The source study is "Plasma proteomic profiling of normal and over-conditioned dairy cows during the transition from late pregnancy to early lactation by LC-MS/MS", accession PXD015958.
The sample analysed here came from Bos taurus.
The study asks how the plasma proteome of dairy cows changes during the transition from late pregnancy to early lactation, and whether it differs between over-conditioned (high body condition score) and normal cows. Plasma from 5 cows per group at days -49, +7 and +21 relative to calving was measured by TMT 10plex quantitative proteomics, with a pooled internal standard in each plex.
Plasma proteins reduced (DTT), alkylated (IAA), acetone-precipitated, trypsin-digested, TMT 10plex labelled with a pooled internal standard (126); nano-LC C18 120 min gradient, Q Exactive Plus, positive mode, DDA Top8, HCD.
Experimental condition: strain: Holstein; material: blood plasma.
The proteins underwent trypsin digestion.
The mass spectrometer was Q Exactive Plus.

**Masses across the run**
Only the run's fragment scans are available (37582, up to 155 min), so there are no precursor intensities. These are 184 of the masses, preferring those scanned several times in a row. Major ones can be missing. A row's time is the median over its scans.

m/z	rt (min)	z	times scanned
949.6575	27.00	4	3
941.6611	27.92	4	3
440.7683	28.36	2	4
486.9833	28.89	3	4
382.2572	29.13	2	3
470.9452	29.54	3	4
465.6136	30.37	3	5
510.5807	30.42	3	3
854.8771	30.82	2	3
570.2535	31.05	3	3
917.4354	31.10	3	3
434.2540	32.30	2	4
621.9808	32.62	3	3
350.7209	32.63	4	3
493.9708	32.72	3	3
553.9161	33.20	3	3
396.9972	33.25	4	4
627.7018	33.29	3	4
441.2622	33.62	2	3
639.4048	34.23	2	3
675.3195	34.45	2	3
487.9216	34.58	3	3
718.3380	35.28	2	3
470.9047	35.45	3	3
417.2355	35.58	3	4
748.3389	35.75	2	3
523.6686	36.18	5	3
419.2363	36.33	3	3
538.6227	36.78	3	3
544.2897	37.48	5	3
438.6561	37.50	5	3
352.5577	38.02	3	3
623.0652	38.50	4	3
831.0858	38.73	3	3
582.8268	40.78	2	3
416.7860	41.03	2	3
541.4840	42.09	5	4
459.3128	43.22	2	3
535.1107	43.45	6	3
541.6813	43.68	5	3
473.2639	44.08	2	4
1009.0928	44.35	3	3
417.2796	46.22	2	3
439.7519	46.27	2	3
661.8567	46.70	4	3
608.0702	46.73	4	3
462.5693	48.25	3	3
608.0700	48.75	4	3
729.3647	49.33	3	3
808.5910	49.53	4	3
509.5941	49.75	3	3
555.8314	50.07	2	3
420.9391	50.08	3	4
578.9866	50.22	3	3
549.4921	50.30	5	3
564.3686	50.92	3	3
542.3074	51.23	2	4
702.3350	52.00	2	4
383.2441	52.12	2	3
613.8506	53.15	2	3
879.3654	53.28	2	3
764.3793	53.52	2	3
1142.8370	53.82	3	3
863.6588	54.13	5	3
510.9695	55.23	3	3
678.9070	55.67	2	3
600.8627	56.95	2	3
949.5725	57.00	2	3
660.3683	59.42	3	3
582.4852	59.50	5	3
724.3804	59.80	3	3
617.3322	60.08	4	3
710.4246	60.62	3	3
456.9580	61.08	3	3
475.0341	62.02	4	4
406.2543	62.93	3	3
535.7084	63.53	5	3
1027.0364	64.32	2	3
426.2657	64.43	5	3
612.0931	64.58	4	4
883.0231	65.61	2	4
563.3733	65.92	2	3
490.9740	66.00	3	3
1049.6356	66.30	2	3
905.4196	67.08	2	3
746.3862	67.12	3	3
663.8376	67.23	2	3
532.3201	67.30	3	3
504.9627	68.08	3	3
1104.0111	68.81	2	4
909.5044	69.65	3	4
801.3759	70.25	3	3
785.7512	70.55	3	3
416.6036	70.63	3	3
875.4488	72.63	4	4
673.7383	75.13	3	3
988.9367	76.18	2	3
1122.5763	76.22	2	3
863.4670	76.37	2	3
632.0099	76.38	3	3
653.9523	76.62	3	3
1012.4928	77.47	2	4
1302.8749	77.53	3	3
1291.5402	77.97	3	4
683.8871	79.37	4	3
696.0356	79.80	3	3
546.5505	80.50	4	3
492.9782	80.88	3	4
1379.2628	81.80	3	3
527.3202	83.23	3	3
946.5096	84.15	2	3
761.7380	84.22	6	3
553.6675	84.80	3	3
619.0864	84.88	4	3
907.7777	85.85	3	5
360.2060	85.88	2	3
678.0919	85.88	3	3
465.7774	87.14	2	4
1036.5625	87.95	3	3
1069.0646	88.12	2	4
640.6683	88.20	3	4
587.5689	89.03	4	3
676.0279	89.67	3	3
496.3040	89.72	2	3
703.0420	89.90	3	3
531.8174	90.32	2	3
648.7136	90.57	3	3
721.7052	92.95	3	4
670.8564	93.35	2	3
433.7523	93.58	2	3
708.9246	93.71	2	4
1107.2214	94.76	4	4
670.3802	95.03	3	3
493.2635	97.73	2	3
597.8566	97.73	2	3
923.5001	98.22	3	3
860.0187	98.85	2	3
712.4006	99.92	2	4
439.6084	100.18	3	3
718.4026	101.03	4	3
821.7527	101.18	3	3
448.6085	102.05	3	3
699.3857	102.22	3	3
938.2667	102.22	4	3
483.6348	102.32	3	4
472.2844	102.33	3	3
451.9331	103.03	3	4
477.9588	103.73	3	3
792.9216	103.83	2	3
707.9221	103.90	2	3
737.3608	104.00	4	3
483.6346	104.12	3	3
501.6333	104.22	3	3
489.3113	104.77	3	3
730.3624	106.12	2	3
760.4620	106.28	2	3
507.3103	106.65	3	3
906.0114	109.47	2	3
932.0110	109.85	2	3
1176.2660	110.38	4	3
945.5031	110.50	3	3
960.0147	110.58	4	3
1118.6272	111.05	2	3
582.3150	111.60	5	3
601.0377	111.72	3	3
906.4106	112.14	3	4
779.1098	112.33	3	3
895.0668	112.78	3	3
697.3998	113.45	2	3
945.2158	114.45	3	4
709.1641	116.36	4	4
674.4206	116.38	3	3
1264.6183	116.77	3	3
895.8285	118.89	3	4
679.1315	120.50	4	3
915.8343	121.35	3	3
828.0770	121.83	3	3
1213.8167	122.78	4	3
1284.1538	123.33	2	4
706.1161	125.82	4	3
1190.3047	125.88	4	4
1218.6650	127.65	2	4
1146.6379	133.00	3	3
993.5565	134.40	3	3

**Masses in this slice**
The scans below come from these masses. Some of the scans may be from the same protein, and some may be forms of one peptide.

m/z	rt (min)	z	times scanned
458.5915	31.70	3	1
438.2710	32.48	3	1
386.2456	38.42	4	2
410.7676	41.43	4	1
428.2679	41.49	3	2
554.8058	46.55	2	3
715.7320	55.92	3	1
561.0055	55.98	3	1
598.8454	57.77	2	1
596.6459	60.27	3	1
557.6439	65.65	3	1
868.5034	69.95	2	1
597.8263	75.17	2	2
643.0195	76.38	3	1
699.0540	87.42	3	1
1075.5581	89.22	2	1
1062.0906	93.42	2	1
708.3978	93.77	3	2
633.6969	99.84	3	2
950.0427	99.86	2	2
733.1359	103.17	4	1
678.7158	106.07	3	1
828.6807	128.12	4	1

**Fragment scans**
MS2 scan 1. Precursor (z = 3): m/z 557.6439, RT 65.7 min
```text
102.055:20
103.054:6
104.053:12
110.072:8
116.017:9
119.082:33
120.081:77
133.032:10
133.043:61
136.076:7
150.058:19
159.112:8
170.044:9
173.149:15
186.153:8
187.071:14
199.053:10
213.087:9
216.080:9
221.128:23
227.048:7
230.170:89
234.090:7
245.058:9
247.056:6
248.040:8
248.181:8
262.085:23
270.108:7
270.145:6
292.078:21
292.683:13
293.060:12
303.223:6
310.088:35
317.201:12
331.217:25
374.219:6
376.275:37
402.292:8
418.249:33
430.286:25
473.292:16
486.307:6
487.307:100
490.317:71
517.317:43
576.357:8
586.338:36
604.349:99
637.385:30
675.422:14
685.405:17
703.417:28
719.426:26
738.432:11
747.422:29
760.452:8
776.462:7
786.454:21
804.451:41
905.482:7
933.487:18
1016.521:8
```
Candidate peptides:
- [+229.1629]-TVGPYGETFNK[+229.1629] | almost certain
Marked peaks: imm. E = 102.055, imm. F = 120.081, imm. Y = 136.076, whole tag = 230.170, a1+ = 303.223, b1+ = 331.217, y1+ = 376.275, a2+ = 402.292, b2+ = 430.286, y2-NH3+ = 473.292, b3+ = 487.307, y2+ = 490.317, y3+ = 637.385, a5+ = 719.426, y4+ = 738.432, b5+ = 747.422, b7+ = 933.487, b8-H2O+ = 1016.521

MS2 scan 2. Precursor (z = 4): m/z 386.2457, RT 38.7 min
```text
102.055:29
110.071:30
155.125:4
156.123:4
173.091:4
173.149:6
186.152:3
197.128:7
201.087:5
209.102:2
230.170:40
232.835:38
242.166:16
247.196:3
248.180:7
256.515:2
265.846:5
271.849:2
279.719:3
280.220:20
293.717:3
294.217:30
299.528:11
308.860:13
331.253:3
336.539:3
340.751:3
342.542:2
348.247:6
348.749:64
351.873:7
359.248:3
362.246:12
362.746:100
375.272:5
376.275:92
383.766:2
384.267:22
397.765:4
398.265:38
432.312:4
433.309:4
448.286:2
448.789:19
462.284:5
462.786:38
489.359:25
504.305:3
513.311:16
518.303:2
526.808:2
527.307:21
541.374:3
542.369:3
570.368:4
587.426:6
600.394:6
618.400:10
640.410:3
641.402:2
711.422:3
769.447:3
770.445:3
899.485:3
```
Candidate peptides:
- [+229.1629]-K[+229.1629]HAEELK[+229.1629] | almost certain
Marked peaks: imm. E = 102.055, imm. H = 110.071, int(AE-CO) = 173.091, int(AE) = 201.087, int(HA) = 209.102, whole tag = 230.170, b2+++ = 242.166, b3+++ = 265.846, b1++ = 294.217, b4+++ = 308.860, b5+++ = 351.873, y1-NH3+ = 359.248, b2++ = 362.746, y1+ = 376.275, b3++ = 398.265, b4++ = 462.786, y2+ = 489.359, b5-H2O++ = 518.303, b5++ = 527.307, b1+ = 587.426, y3-H2O+ = 600.394, y3+ = 618.400

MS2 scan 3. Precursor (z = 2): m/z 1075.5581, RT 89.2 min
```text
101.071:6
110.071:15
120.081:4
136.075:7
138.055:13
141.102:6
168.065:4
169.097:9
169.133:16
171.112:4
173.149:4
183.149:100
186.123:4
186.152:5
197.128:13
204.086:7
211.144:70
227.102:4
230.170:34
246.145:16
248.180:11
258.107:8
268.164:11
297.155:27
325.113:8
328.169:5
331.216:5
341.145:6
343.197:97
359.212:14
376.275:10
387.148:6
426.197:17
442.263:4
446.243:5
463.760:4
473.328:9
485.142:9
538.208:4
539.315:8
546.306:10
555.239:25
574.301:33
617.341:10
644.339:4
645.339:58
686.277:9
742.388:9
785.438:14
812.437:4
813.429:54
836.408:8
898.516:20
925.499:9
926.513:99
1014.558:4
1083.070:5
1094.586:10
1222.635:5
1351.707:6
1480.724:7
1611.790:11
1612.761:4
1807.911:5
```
Candidate peptides:
- [+229.1629]-ESQAPALPAQEEMPVPLGG | almost certain
Marked peaks: imm. Q = 101.071, int(AP-CO) = 141.102, int(AP) = 169.097, int(PV-CO) = 169.133, int(LG) = 171.112, int(LP-CO) = 183.149, int(PV) = 197.128, int(LP) = 211.144, whole tag = 230.170, y3+ = 246.145, int(QE) = 258.107, int(PLG) = 268.164, int(QAP) = 297.155, int(MPV) = 328.169, a1+ = 331.216, y4+ = 343.197, b1+ = 359.212, int(QEE) = 387.148, int(PAQE) = 426.197, y5+ = 442.263, b2+ = 446.243, y6+ = 539.315, a3+ = 546.306, int(PAQEE) = 555.239, b3+ = 574.301, a4+ = 617.341, b4+ = 645.339, int(PAQEEM) = 686.277, b5+ = 742.388, a6+ = 785.438, b6+ = 813.429, a7+ = 898.516, b7+ = 926.513, b9+ = 1094.586, b11+ = 1351.707, b12+ = 1480.724, b13+ = 1611.790, b15+ = 1807.911

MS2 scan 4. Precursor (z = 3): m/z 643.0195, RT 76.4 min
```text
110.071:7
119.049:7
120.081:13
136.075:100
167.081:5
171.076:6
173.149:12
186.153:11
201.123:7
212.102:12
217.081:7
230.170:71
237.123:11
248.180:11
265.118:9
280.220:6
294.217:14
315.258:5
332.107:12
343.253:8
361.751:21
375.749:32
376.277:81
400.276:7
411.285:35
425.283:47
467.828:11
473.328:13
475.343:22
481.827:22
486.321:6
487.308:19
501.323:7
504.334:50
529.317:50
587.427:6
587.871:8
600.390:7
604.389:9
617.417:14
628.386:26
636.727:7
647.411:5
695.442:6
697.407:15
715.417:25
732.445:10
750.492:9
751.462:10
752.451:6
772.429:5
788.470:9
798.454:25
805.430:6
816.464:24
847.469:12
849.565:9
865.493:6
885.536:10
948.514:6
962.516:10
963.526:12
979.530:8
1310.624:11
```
Candidate peptides:
- [+229.1629]-LGEVSTYTDDLQK[+229.1629] | almost certain
Marked peaks: imm. Y = 136.075, int(TD) = 217.081, whole tag = 230.170, int(TY-CO) = 237.123, int(TY) = 265.118, a1+ = 315.258, int(TDD) = 332.107, b1+ = 343.253, y1+ = 376.277, b2+ = 400.276, y2-H2O+ = 486.321, y2-NH3+ = 487.308, a3+ = 501.323, y2+ = 504.334, b3+ = 529.317, y3-NH3+ = 600.390, y3+ = 617.417, b4+ = 628.386, b5-H2O+ = 697.407, b5+ = 715.417, y4+ = 732.445, a6+ = 788.470, b6-H2O+ = 798.454, b6+ = 816.464, y5+ = 847.469, y6+ = 948.514, b7+ = 979.530, b10+ = 1310.624

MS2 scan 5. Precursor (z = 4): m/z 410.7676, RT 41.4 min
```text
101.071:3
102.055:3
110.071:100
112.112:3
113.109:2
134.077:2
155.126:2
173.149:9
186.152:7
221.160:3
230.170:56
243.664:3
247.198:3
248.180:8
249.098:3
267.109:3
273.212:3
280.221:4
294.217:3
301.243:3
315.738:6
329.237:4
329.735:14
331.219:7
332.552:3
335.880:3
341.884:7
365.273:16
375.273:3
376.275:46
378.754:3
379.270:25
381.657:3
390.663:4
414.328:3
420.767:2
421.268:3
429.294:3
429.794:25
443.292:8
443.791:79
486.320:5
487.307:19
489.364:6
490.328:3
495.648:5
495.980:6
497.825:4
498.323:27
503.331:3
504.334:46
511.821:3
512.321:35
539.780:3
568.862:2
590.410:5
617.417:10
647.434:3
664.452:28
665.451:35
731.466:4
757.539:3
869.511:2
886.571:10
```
Candidate peptides:
- [+229.1629]-K[+229.1629]AVEHIQK[+229.1629] | almost certain
Marked peaks: imm. Q = 101.071, imm. E = 102.055, imm. H = 110.071, whole tag = 230.170, int(EH-H2O) = 249.098, int(EH) = 267.109, b1++ = 294.217, b2++ = 329.735, b5+++ = 341.884, y1+ = 376.275, b3++ = 379.270, b4++ = 443.791, y2-H2O+ = 486.320, y2-NH3+ = 487.307, y2+ = 504.334, b5++ = 512.321, b6++ = 568.862, y3+ = 617.417, b3+ = 757.539, b4+ = 886.571

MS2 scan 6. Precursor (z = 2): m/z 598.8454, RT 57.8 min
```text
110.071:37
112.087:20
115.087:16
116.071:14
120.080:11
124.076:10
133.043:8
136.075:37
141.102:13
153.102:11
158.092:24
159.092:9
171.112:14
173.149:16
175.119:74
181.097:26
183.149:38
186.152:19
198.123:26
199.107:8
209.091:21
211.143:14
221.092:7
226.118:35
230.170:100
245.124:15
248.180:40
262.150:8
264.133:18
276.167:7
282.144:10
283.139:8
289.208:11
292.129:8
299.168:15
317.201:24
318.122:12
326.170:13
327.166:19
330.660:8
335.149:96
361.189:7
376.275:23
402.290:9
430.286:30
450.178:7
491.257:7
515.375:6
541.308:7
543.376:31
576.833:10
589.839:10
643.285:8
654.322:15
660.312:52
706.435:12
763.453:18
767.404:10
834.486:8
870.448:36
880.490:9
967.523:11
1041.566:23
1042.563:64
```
Candidate peptides:
- [+229.1629]-SLIYGATSR | almost certain
Marked peaks: imm. R-NH3 = 112.087, imm. Y = 136.075, y1-NH3+ = 158.092, y1+ = 175.119, whole tag = 230.170, y2-NH3+ = 245.124, y2+ = 262.150, a1+ = 289.208, int(YGA) = 292.129, b1+ = 317.201, a2+ = 402.290, b2+ = 430.286, y5+ = 491.257, a3+ = 515.375, b3+ = 543.376, prec-H2O++ = 589.839, y6+ = 654.322, b4+ = 706.435, b5+ = 763.453, y7+ = 767.404, b6+ = 834.486, y8+ = 880.490

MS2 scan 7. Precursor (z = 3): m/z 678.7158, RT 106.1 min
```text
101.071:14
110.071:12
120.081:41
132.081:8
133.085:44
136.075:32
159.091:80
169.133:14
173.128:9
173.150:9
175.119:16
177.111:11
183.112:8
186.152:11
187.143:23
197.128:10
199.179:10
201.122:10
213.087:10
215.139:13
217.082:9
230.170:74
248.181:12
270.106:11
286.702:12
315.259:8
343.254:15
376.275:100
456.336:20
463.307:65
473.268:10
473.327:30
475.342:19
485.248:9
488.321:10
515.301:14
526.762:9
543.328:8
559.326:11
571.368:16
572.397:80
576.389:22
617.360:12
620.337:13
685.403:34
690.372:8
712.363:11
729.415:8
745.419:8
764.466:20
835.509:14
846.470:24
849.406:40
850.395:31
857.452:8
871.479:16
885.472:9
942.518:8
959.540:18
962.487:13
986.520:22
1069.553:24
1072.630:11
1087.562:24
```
Candidate peptides:
- [+229.1629]-GWFNDIIITQELSIR | highly likely
Marked peaks: imm. Q = 101.071, imm. F = 120.081, imm. W = 159.091, y1+ = 175.119, whole tag = 230.170, b2+ = 473.268, y4+ = 488.321, y5+ = 617.360, b3+ = 620.337, y6+ = 745.419, y7+ = 846.470, b5+ = 849.406, y8-NH3+ = 942.518, y8+ = 959.540, b6+ = 962.487, y9+ = 1072.630
Likely co-fragmented peptide: [+229.1629]-LLDNWDTLASTLSK[+229.1629], charge 3, m/z 679.05; its peaks: y1+ = 376.275, b2+ = 456.336, y2+ = 463.307, y3+ = 576.389, b4+ = 685.403, y5+ = 764.466, y6+ = 835.509, b5+ = 871.479, b7+ = 1087.562

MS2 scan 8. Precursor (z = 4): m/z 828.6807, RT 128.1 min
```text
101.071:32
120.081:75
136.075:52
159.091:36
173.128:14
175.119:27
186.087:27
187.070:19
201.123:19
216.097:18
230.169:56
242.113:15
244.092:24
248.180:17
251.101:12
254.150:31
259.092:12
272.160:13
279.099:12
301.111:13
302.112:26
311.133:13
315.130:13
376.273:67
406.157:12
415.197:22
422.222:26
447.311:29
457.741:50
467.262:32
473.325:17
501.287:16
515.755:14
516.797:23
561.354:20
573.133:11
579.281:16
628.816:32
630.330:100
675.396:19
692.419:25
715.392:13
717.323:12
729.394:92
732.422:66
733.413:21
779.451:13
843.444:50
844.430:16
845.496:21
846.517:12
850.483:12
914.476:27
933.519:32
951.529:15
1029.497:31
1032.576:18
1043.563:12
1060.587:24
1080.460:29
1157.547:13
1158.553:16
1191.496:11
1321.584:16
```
Candidate peptides:
- [+229.1629]-AEAEVNADQVATVIWDYFSQLGNNAK[+229.1629] | almost certain
Marked peaks: imm. Q = 101.071, imm. F = 120.081, imm. Y = 136.075, imm. W = 159.091, int(TV-CO) = 173.128, int(NA) = 186.087, int(AD) = 187.070, int(TV) = 201.123, int(SQ) = 216.097, whole tag = 230.169, int(DQ) = 244.092, int(DY-CO) = 251.101, int(VAT-H2O) = 254.150, int(VAT) = 272.160, int(DY) = 279.099, int(NAD) = 301.111, int(WD) = 302.112, int(ADQ) = 315.130, y1+ = 376.273, int(IWD) = 415.197, y2+ = 447.311, b3+ = 501.287, y3+ = 561.354, b4+ = 630.330, y4+ = 675.396, y5-NH3+ = 715.392, b5+ = 729.394, y5+ = 732.422, b6+ = 843.444, y6+ = 845.496, b7+ = 914.476, b8+ = 1029.497, y8-NH3+ = 1043.563, y8+ = 1060.587, b9+ = 1157.547, b9+ isotope = 1158.553

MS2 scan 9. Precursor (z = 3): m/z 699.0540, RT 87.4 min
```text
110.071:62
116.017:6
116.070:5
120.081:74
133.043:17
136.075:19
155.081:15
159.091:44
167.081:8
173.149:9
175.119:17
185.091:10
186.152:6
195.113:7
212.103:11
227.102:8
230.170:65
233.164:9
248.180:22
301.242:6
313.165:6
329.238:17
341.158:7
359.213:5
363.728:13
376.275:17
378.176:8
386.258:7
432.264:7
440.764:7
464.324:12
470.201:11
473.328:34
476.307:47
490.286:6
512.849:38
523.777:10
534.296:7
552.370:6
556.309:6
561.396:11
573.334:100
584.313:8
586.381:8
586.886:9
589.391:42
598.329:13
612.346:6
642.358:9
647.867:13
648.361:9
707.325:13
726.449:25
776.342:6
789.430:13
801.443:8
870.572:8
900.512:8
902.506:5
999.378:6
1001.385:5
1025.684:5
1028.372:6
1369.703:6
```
Candidate peptides:
- [+229.1629]-VFIHPGWEVLDPSITR | almost certain
Marked peaks: imm. H = 110.071, imm. F = 120.081, int(PG) = 155.081, imm. W = 159.091, int(PS-H2O) = 167.081, y1+ = 175.119, int(PS) = 185.091, whole tag = 230.170, a1+ = 301.242, b1+ = 329.238, int(PGW) = 341.158, b4++ = 363.728, b6++ = 440.764, int(PGWE) = 470.201, b2+ = 476.307, y5-NH3+ = 556.309, a3+ = 561.396, y5+ = 573.334, b3+ = 589.391, b8++ = 598.329, b4+ = 726.449, y7+ = 801.443, y8+ = 900.512, y12+ = 1369.703

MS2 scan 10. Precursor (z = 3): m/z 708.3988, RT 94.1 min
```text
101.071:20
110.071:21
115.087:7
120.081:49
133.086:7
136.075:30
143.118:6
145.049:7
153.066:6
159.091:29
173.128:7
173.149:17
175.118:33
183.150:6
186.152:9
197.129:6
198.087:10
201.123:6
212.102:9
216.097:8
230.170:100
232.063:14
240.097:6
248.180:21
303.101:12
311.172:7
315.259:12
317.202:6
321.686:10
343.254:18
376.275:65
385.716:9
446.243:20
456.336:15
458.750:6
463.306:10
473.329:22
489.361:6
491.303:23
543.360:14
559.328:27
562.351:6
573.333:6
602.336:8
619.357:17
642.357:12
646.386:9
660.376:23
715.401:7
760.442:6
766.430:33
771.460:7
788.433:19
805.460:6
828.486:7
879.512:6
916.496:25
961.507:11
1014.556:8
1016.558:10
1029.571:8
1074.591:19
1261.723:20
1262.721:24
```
Candidate peptides:
- [+229.1629]-SELTQQLNTLFQDK[+229.1629] | almost certain
Marked peaks: imm. Q = 101.071, imm. F = 120.081, whole tag = 230.170, b1+ = 317.202, y1+ = 376.275, b2+ = 446.243, y2+ = 491.303, b3+ = 559.328, y3-NH3+ = 602.336, y3+ = 619.357, b4+ = 660.376, a5+ = 760.442, y4+ = 766.430, b5+ = 788.433, y5+ = 879.512, b6+ = 916.496, b7+ = 1029.571
Likely co-fragmented peptide: [+229.1629]-ILWESASLLR, charge 2, m/z 708.92; its peaks: y1+ = 175.118, b2+ = 456.336, y6+ = 646.386, b4+ = 771.460, y8+ = 961.507, b7+ = 1016.558, y9+ = 1074.591

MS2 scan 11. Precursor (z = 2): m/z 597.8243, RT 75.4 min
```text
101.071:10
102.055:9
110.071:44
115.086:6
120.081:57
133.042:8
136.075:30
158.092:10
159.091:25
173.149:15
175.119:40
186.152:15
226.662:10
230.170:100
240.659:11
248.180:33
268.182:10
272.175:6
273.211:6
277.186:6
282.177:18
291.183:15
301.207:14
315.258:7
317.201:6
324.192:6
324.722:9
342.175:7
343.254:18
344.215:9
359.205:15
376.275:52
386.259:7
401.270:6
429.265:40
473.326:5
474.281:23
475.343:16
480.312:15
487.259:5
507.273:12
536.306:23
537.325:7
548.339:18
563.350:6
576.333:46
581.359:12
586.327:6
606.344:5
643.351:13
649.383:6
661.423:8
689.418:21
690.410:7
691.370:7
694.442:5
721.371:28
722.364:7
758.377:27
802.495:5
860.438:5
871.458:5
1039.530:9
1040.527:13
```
Candidate peptides:
- [+229.1629]-NYVDWIR | highly likely
Marked peaks: imm. Y = 136.075, y1-NH3+ = 158.092, imm. W = 159.091, y1+ = 175.119, whole tag = 230.170, b1+ = 344.215, y3+ = 474.281, b2+ = 507.273, b3+ = 606.344, b4+ = 721.371

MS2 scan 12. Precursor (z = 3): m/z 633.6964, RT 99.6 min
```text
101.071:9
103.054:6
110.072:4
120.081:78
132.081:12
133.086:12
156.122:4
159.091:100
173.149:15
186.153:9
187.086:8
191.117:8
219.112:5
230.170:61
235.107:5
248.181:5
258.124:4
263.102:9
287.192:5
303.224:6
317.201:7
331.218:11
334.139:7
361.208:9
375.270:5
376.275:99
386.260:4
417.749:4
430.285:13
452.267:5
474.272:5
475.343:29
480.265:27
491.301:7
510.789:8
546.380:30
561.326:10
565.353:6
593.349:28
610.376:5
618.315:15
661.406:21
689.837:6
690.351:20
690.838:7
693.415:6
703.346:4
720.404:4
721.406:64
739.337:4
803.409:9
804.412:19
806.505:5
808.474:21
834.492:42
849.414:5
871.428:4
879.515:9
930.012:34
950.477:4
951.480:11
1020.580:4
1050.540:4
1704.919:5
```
Candidate peptides:
- [+229.1629]-SYIQLWAFDAVK[+229.1629] | almost certain
Marked peaks: imm. Q = 101.071, imm. F = 120.081, imm. W = 159.091, int(AF-CO) = 191.117, int(AF) = 219.112, whole tag = 230.170, int(FD-CO) = 235.107, int(WA) = 258.124, int(FD) = 263.102, b1+ = 317.201, int(AFD) = 334.139, y1+ = 376.275, a2+ = 452.267, y2+ = 475.343, b2+ = 480.265, y3+ = 546.380, a3+ = 565.353, b3+ = 593.349, y4+ = 661.406, a4+ = 693.415, b4+ = 721.406, y5+ = 808.474, b5+ = 834.492, y6+ = 879.515

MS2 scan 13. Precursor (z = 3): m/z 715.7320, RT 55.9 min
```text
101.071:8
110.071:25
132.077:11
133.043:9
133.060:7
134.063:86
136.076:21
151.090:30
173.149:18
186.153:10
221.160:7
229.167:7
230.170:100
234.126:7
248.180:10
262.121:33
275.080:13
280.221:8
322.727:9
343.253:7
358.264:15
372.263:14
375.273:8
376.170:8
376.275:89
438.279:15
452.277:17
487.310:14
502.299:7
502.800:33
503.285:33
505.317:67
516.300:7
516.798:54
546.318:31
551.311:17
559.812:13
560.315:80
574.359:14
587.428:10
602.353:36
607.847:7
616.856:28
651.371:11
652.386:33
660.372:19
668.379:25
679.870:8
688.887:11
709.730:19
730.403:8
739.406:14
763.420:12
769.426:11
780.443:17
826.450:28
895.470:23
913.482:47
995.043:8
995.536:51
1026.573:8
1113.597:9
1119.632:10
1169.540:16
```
Candidate peptides:
- [+229.1629]-K[+229.1629]GVC[+57.0215]ESISGTYEK[+229.1629] | almost certain
Marked peaks: imm. C(cam) = 133.043, imm. Y = 136.076, whole tag = 230.170, b2++ = 322.727, y1-H2O+ = 358.264, b3++ = 372.263, y1+ = 376.275, b4++ = 452.277, y2-H2O+ = 487.310, y2+ = 505.317, b5++ = 516.798, b6-H2O++ = 551.311, b6++ = 560.315, b1+ = 587.428, b7-H2O++ = 607.847, b7++ = 616.856, b8-H2O++ = 651.371, b8++ = 660.372, y3+ = 668.379, b9++ = 688.887, prec-H2O+++ = 709.730, b10-H2O++ = 730.403, b10++ = 739.406, y4+ = 769.426, y5+ = 826.450, y6-H2O+ = 895.470, y6+ = 913.482, y7+ = 1026.573, y8+ = 1113.597, b6+ = 1119.632

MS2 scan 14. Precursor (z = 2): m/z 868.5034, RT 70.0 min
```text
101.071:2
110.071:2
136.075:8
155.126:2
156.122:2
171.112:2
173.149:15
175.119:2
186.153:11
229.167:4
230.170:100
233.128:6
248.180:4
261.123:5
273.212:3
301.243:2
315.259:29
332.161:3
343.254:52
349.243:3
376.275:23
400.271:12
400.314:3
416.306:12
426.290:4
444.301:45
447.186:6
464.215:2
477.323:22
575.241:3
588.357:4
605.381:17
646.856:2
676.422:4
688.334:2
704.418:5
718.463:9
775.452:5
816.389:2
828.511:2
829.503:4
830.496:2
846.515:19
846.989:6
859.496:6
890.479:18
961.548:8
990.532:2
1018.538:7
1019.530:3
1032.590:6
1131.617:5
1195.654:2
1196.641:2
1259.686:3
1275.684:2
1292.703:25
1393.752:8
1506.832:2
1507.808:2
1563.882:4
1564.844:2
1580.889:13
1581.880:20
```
Candidate peptides:
- [+229.1629]-LTPYADQLQTK[+229.1629] | almost certain
Marked peaks: imm. Q = 101.071, imm. Y = 136.075, whole tag = 230.170, int(PY-CO) = 233.128, int(PY) = 261.123, a1+ = 315.259, int(PYA) = 332.161, b1+ = 343.254, y1+ = 376.275, a2+ = 416.306, b2-H2O+ = 426.290, b2+ = 444.301, int(PYAD) = 447.186, y2+ = 477.323, int(PYADQ) = 575.241, y3-NH3+ = 588.357, y3+ = 605.381, y9++ = 646.856, a4+ = 676.422, b4+ = 704.418, y4+ = 718.463, b5+ = 775.452, y5-H2O+ = 828.511, y5-NH3+ = 829.503, y5+ = 846.515, prec-H2O++ = 859.496, b6+ = 890.479, y6+ = 961.548, b7+ = 1018.538, y7+ = 1032.590, b8+ = 1131.617, y8+ = 1195.654, b9+ = 1259.686, y9-NH3+ = 1275.684, y9+ = 1292.703, y10+ = 1393.752

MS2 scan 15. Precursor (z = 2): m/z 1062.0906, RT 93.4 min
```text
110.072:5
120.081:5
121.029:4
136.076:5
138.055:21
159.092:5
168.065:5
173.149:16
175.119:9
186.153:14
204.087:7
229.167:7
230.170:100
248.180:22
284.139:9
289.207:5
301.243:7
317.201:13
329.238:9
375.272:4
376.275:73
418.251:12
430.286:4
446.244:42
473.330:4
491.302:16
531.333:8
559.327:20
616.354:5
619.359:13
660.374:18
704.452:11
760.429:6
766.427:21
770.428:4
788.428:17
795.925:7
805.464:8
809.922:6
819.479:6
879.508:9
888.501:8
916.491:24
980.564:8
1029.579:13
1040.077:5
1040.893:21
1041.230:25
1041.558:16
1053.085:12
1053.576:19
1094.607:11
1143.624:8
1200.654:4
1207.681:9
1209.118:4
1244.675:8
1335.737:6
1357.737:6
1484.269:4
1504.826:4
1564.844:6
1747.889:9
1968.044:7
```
Same neutral mass as scan 10, at another charge. Recurring here: scan 10's b5+, b6+, b7+, y1+, y2+, y3+, y4+ and y5+.
Candidate peptides:
- [+229.1629]-SELTQQLNTLFQDK[+229.1629] | almost certain
Marked peaks: imm. F = 120.081, whole tag = 230.170, a1+ = 289.207, b1+ = 317.201, y1+ = 376.275, a2+ = 418.251, b2+ = 446.244, y2+ = 491.302, a3+ = 531.333, b3+ = 559.327, y3+ = 619.359, b4+ = 660.374, y4+ = 766.427, b5-H2O+ = 770.428, b5+ = 788.428, y5+ = 879.508, a6+ = 888.501, b6+ = 916.491, y6+ = 980.564, b7+ = 1029.579, prec-H2O++ = 1053.085, prec-NH3++ = 1053.576, y7+ = 1094.607, b8+ = 1143.624, y8+ = 1207.681, b9+ = 1244.675, y9+ = 1335.737, b10+ = 1357.737, b11+ = 1504.826, y11+ = 1564.844, b13+ = 1747.889

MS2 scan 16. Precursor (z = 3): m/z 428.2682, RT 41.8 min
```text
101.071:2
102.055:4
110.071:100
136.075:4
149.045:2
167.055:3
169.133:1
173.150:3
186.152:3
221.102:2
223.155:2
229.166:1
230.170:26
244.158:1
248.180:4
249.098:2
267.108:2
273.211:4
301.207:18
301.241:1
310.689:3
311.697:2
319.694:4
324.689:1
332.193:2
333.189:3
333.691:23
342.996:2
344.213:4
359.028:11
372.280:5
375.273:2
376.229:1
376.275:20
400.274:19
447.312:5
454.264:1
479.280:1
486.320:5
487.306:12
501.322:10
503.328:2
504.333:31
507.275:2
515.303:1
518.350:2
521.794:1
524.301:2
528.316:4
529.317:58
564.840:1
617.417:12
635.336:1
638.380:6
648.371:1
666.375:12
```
Compared with scan 5, the neutral mass is about 357.26 Da lighter. The peaks in common include scan 5's y1+, y2+ and y3+. Moved by the same mass, divided by the ion's charge: that scan's b3+ to 400.274 (b2+ here), b4+ to 529.317 (b3+ here), b5++ to 333.691 (b4++ here).
Candidate peptides:
- [+229.1629]-AVEHIQK[+229.1629] | almost certain
Marked peaks: imm. Q = 101.071, imm. E = 102.055, imm. H = 110.071, whole tag = 230.170, y2-NH3++ = 244.158, int(EH-H2O) = 249.098, int(EH) = 267.108, a1+ = 273.211, b1+ = 301.207, b4-H2O++ = 324.689, b4++ = 333.691, a2+ = 372.280, y1+ = 376.275, b2+ = 400.274, b6++ = 454.264, y2-H2O+ = 486.320, y2-NH3+ = 487.306, a3+ = 501.322, y2+ = 504.333, b3+ = 529.317, y3+ = 617.417, a4+ = 638.380, b4-H2O+ = 648.371, b4+ = 666.375

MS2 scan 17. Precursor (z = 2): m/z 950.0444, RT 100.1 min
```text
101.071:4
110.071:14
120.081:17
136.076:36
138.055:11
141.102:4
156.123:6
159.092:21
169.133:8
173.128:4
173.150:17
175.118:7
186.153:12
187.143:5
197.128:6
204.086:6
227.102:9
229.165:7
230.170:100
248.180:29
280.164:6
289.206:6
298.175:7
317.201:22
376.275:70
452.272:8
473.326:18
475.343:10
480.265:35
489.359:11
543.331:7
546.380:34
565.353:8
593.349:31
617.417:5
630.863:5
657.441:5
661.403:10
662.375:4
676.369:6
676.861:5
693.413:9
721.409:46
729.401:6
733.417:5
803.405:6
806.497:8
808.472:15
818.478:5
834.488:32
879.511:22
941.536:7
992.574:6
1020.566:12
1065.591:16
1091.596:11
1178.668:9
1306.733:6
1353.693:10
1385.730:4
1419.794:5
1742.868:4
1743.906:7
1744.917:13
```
The same neutral mass as scan 12, at another charge. The peaks in common include that scan's b4+, b5+, y1+, y2+, y3+, y4+, y5+ and y6+.
Candidate peptides:
- [+229.1629]-SYIQLWAFDAVK[+229.1629] | almost certain
Marked peaks: imm. Q = 101.071, imm. F = 120.081, imm. Y = 136.076, imm. W = 159.092, whole tag = 230.170, a1+ = 289.206, b1+ = 317.201, y1+ = 376.275, a2+ = 452.272, y2+ = 475.343, b2+ = 480.265, y3+ = 546.380, a3+ = 565.353, b3+ = 593.349, y4+ = 661.403, a4+ = 693.413, b4+ = 721.409, a5+ = 806.497, y5+ = 808.472, b5+ = 834.488, y6+ = 879.511, prec-NH3++ = 941.536, a6+ = 992.574, b6+ = 1020.566, y7+ = 1065.591, b7+ = 1091.596, y8+ = 1178.668, y9+ = 1306.733, b9+ = 1353.693, y10+ = 1419.794

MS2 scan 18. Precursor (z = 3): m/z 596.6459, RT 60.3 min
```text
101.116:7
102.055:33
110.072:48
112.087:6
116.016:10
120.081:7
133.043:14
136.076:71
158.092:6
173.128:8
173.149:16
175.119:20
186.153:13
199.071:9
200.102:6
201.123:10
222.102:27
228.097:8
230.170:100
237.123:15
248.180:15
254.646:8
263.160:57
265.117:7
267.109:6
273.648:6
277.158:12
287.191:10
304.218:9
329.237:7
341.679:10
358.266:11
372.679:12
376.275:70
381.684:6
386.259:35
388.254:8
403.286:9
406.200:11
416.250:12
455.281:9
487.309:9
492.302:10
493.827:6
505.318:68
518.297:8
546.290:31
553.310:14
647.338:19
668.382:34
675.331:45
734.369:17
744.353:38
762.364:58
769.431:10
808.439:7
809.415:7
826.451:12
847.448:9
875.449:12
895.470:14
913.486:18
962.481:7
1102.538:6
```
Compared with scan 13, this peptide measures about 357.26 Da lighter. Recurring here: that scan's y1+, y2+, y3+, y4+, y5+ and y6+. Shifted by that mass: scan 13's b6+ to 762.364 (b5+ here).
Candidate peptides:
- [+229.1629]-GVC[+57.0215]ESISGTYEK[+229.1629] | almost certain
Marked peaks: imm. E = 102.055, imm. C(cam) = 133.043, imm. Y = 136.076, int(SI-CO) = 173.128, int(SI) = 201.123, whole tag = 230.170, int(TY-CO) = 237.123, int(TY) = 265.117, b1+ = 287.191, a2+ = 358.266, y1+ = 376.275, b2+ = 386.259, y2-H2O+ = 487.309, y2+ = 505.318, a3+ = 518.297, b3+ = 546.290, a4+ = 647.338, y3+ = 668.382, b4+ = 675.331, a5+ = 734.369, b5-H2O+ = 744.353, b5+ = 762.364, y4+ = 769.431, y5-H2O+ = 808.439, y5+ = 826.451, a6+ = 847.448, b6+ = 875.449, y6-H2O+ = 895.470, y6+ = 913.486, b7+ = 962.481, b9-H2O+ = 1102.538

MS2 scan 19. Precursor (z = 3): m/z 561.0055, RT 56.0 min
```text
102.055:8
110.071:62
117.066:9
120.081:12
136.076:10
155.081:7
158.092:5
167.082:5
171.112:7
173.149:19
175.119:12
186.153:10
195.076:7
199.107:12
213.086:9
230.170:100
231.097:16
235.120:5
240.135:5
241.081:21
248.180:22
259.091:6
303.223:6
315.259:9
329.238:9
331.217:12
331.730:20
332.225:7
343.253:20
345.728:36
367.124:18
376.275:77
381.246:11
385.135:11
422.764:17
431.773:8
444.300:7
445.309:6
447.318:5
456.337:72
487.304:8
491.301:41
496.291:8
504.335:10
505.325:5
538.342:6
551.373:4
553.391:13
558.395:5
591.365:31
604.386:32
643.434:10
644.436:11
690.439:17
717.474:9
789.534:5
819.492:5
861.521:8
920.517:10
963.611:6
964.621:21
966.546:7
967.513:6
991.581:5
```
Candidate peptides:
- [+229.1629]-LLPHATEVSQK[+229.1629] | almost certain
Marked peaks: imm. E = 102.055, imm. H = 110.071, int(TE-H2O) = 213.086, whole tag = 230.170, int(TE) = 231.097, int(PH) = 235.120, a1+ = 315.259, b1+ = 343.253, b4++ = 345.728, y1+ = 376.275, b5++ = 381.246, b6-H2O++ = 422.764, b6++ = 431.773, b2+ = 456.337, y2-NH3+ = 487.304, b7++ = 496.291, y2+ = 504.335, b3+ = 553.391, y3+ = 591.365, y6+ = 920.517, b7+ = 991.581

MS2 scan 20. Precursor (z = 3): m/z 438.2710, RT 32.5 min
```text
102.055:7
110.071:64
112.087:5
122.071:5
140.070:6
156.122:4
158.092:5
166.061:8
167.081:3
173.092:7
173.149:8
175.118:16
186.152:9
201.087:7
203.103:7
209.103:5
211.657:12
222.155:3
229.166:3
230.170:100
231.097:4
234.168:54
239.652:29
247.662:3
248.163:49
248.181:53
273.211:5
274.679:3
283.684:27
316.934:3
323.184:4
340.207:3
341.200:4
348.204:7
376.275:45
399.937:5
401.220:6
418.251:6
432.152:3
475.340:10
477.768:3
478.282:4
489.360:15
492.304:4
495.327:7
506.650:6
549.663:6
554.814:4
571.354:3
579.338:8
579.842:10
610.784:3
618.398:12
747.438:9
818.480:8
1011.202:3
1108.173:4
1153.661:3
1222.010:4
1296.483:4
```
Compared with scan 2, the neutral mass is about 229.16 Da lighter. The peaks in common include scan 2's y1+, y2+ and y3+. Moved by the same mass, divided by the ion's charge: scan 2's b2++ to 248.163, b3++ to 283.684, b4++ to 348.204.
Candidate peptides:
- [+229.1629]-KHAEELK[+229.1629] | about even
- K[+229.1629]HAEELK[+229.1629] | less likely
Same sequence; the site is what is uncertain.
Marked peaks under the best match: imm. E = 102.055, imm. H = 110.071, whole tag = 230.170, b2-NH3++ = 239.652, b2++ = 248.163, b3-H2O++ = 274.679, b3++ = 283.684, b4++ = 348.204, y1+ = 376.275, y6++ = 478.282, y2+ = 489.360, b2+ = 495.327, y3+ = 618.398, y4+ = 747.438, y5+ = 818.480

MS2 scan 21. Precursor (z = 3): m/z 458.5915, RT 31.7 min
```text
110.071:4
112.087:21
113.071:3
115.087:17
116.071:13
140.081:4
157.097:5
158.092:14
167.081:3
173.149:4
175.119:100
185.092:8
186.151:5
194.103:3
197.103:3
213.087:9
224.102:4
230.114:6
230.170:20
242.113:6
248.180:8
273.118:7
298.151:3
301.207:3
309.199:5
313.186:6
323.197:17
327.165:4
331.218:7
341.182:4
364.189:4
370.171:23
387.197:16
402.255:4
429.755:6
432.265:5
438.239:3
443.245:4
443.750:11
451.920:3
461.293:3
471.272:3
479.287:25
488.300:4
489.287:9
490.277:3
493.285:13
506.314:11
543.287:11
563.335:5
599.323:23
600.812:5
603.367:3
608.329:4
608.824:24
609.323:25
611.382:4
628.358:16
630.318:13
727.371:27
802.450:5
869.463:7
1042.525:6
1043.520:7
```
Candidate peptides:
- [+229.1629]-ATSRVSGVPDR | highly likely
Marked peaks: imm. R-NH3 = 112.087, y1-NH3+ = 158.092, y1+ = 175.119, y3++ = 194.103, whole tag = 230.170, y2-NH3+ = 273.118, b1+ = 301.207, b4++ = 323.197, int(SGVP) = 341.182, y3-NH3+ = 370.171, y3+ = 387.197, b2+ = 402.255, y8++ = 443.245, a3+ = 461.293, b3-H2O+ = 471.272, b3+ = 489.287, y5+ = 543.287, b4-NH3+ = 628.358, y6+ = 630.318

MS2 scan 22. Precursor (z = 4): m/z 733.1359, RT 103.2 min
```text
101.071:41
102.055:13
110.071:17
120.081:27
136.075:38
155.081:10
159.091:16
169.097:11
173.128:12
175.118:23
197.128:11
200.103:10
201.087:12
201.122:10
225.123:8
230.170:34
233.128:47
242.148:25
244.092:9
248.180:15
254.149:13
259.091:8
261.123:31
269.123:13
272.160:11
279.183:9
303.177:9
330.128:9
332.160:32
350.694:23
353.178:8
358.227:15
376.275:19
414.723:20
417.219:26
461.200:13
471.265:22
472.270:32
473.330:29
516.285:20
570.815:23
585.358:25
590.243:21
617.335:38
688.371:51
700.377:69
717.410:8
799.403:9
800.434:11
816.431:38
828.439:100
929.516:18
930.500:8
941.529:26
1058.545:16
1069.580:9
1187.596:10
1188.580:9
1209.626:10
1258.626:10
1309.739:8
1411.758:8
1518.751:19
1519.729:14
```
Candidate peptides:
- [+229.1629]-QNLDQLQASLAPYAEELQATVNQR | almost certain
Marked peaks: imm. Q = 101.071, imm. E = 102.055, imm. Y = 136.075, int(AP) = 169.097, int(SL-CO) = 173.128, y1+ = 175.118, int(QA) = 200.103, int(AE) = 201.087, int(SL) = 201.122, whole tag = 230.170, int(PY-CO) = 233.128, int(QL) = 242.148, int(DQ) = 244.092, int(ASL-H2O) = 254.149, int(EE) = 259.091, int(PY) = 261.123, int(ASL) = 272.160, y2+ = 303.177, int(AEE) = 330.128, int(APY) = 332.160, b1+ = 358.227, y3+ = 417.219, int(PYAE) = 461.200, b2+ = 472.270, y4+ = 516.285, b3+ = 585.358, int(PYAEE) = 590.243, y5+ = 617.335, y6+ = 688.371, b4+ = 700.377, y7-NH3+ = 799.403, y7+ = 816.431, b5+ = 828.439, y8+ = 929.516, b6+ = 941.529, y9+ = 1058.545, b7+ = 1069.580, y10+ = 1187.596, b9-H2O+ = 1209.626, y11+ = 1258.626, b11+ = 1411.758, y13+ = 1518.751

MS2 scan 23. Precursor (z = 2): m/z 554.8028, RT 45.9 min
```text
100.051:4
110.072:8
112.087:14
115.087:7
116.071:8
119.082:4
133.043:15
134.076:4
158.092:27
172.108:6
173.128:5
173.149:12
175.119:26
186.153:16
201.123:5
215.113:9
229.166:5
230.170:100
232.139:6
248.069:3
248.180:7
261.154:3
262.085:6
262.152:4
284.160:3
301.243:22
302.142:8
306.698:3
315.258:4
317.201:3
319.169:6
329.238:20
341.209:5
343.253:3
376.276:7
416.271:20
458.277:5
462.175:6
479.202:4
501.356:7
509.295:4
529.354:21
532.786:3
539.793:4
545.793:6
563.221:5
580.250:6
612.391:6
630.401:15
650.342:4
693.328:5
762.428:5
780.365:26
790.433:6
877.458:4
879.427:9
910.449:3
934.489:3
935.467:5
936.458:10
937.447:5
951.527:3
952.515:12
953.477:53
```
Candidate peptides:
- [+229.1629]-VSITC[+57.0215]SGR | almost certain
Marked peaks: imm. R-NH3 = 112.087, imm. C(cam) = 133.043, y1-NH3+ = 158.092, int(SI-CO) = 173.128, y1+ = 175.119, int(SI) = 201.123, y2-NH3+ = 215.113, whole tag = 230.170, y2+ = 232.139, int(C[+57.0215]S) = 248.069, int(TC[+57.0215]) = 262.085, a1+ = 301.243, y3-NH3+ = 302.142, y3+ = 319.169, b1+ = 329.238, b2+ = 416.271, y4-NH3+ = 462.175, y4+ = 479.202, a3+ = 501.356, b3+ = 529.354, prec-H2O++ = 545.793, y5-NH3+ = 563.221, y5+ = 580.250, b4-H2O+ = 612.391, b4+ = 630.401, y6+ = 693.328, y7+ = 780.365, b5+ = 790.433, b6+ = 877.458, b7+ = 934.489

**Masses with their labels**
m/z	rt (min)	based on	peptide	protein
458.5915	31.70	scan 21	[+229.1629]-ATSRVSGVPDR	Ig lamda chain variable region (A0A6B9SBR2)
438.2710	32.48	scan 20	[+229.1629]-KHAEELK[+229.1629] (site uncertain)	APOA4
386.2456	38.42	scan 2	[+229.1629]-K[+229.1629]HAEELK[+229.1629]	APOA4
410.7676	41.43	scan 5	[+229.1629]-K[+229.1629]AVEHIQK[+229.1629]	APOA4
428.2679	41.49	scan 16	[+229.1629]-AVEHIQK[+229.1629]	APOA4
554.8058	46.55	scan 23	[+229.1629]-VSITC[+57.0215]SGR	Ig lamda chain variable region (A0A6B9SE81)
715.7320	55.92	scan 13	[+229.1629]-K[+229.1629]GVC[+57.0215]ESISGTYEK[+229.1629]	AMBP
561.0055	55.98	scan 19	[+229.1629]-LLPHATEVSQK[+229.1629]	APOA4
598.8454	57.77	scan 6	[+229.1629]-SLIYGATSR	Ig lamda chain variable region (A0A6B9SBR2)
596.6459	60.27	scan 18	[+229.1629]-GVC[+57.0215]ESISGTYEK[+229.1629]	AMBP
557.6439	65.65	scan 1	[+229.1629]-TVGPYGETFNK[+229.1629]	APOA4
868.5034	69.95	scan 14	[+229.1629]-LTPYADQLQTK[+229.1629]	APOA4
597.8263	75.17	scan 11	[+229.1629]-NYVDWIR	C1S
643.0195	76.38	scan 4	[+229.1629]-LGEVSTYTDDLQK[+229.1629]	APOA4
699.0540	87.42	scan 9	[+229.1629]-VFIHPGWEVLDPSITR	C1S
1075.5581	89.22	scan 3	[+229.1629]-ESQAPALPAQEEMPVPLGG	APOA4
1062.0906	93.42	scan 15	[+229.1629]-SELTQQLNTLFQDK[+229.1629]	APOA4
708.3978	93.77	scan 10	[+229.1629]-SELTQQLNTLFQDK[+229.1629]	APOA4
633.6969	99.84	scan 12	[+229.1629]-SYIQLWAFDAVK[+229.1629]	AMBP
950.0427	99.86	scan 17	[+229.1629]-SYIQLWAFDAVK[+229.1629]	AMBP
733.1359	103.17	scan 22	[+229.1629]-QNLDQLQASLAPYAEELQATVNQR	APOA4
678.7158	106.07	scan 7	[+229.1629]-GWFNDIIITQELSIR	Hepatitis A virus cellular receptor 1 (Q2KII3)
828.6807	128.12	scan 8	[+229.1629]-AEAEVNADQVATVIWDYFSQLGNNAK[+229.1629]	APOA4

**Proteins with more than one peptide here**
- Scans 1, 2, 3, 4, 5, 8, 10, 14, 15, 16, 19, 20 and 22: 11 peptides of Apolipoprotein A-IV (APOA4, Q32PJ2). These scans cover residues 18-78, 113-123, 170-193, 201-211, 247-253, 306-316 and 362-380 of its 380 residues.
- Scans 6 and 21: 2 peptides of Ig lamda chain variable region (A0A6B9SBR2). These scans cover residues 50-65 of its 113 residues.
- Scans 9 and 11: 2 peptides of Complement C1s subcomponent (C1S, Q0VCX1). These scans cover residues 508-523 and 671-677 of its 689 residues.
- Scans 12, 13, 17 and 18: 3 peptides of Protein AMBP (AMBP, P00978). These scans cover residues 88-100 and 298-309 of its 352 residues.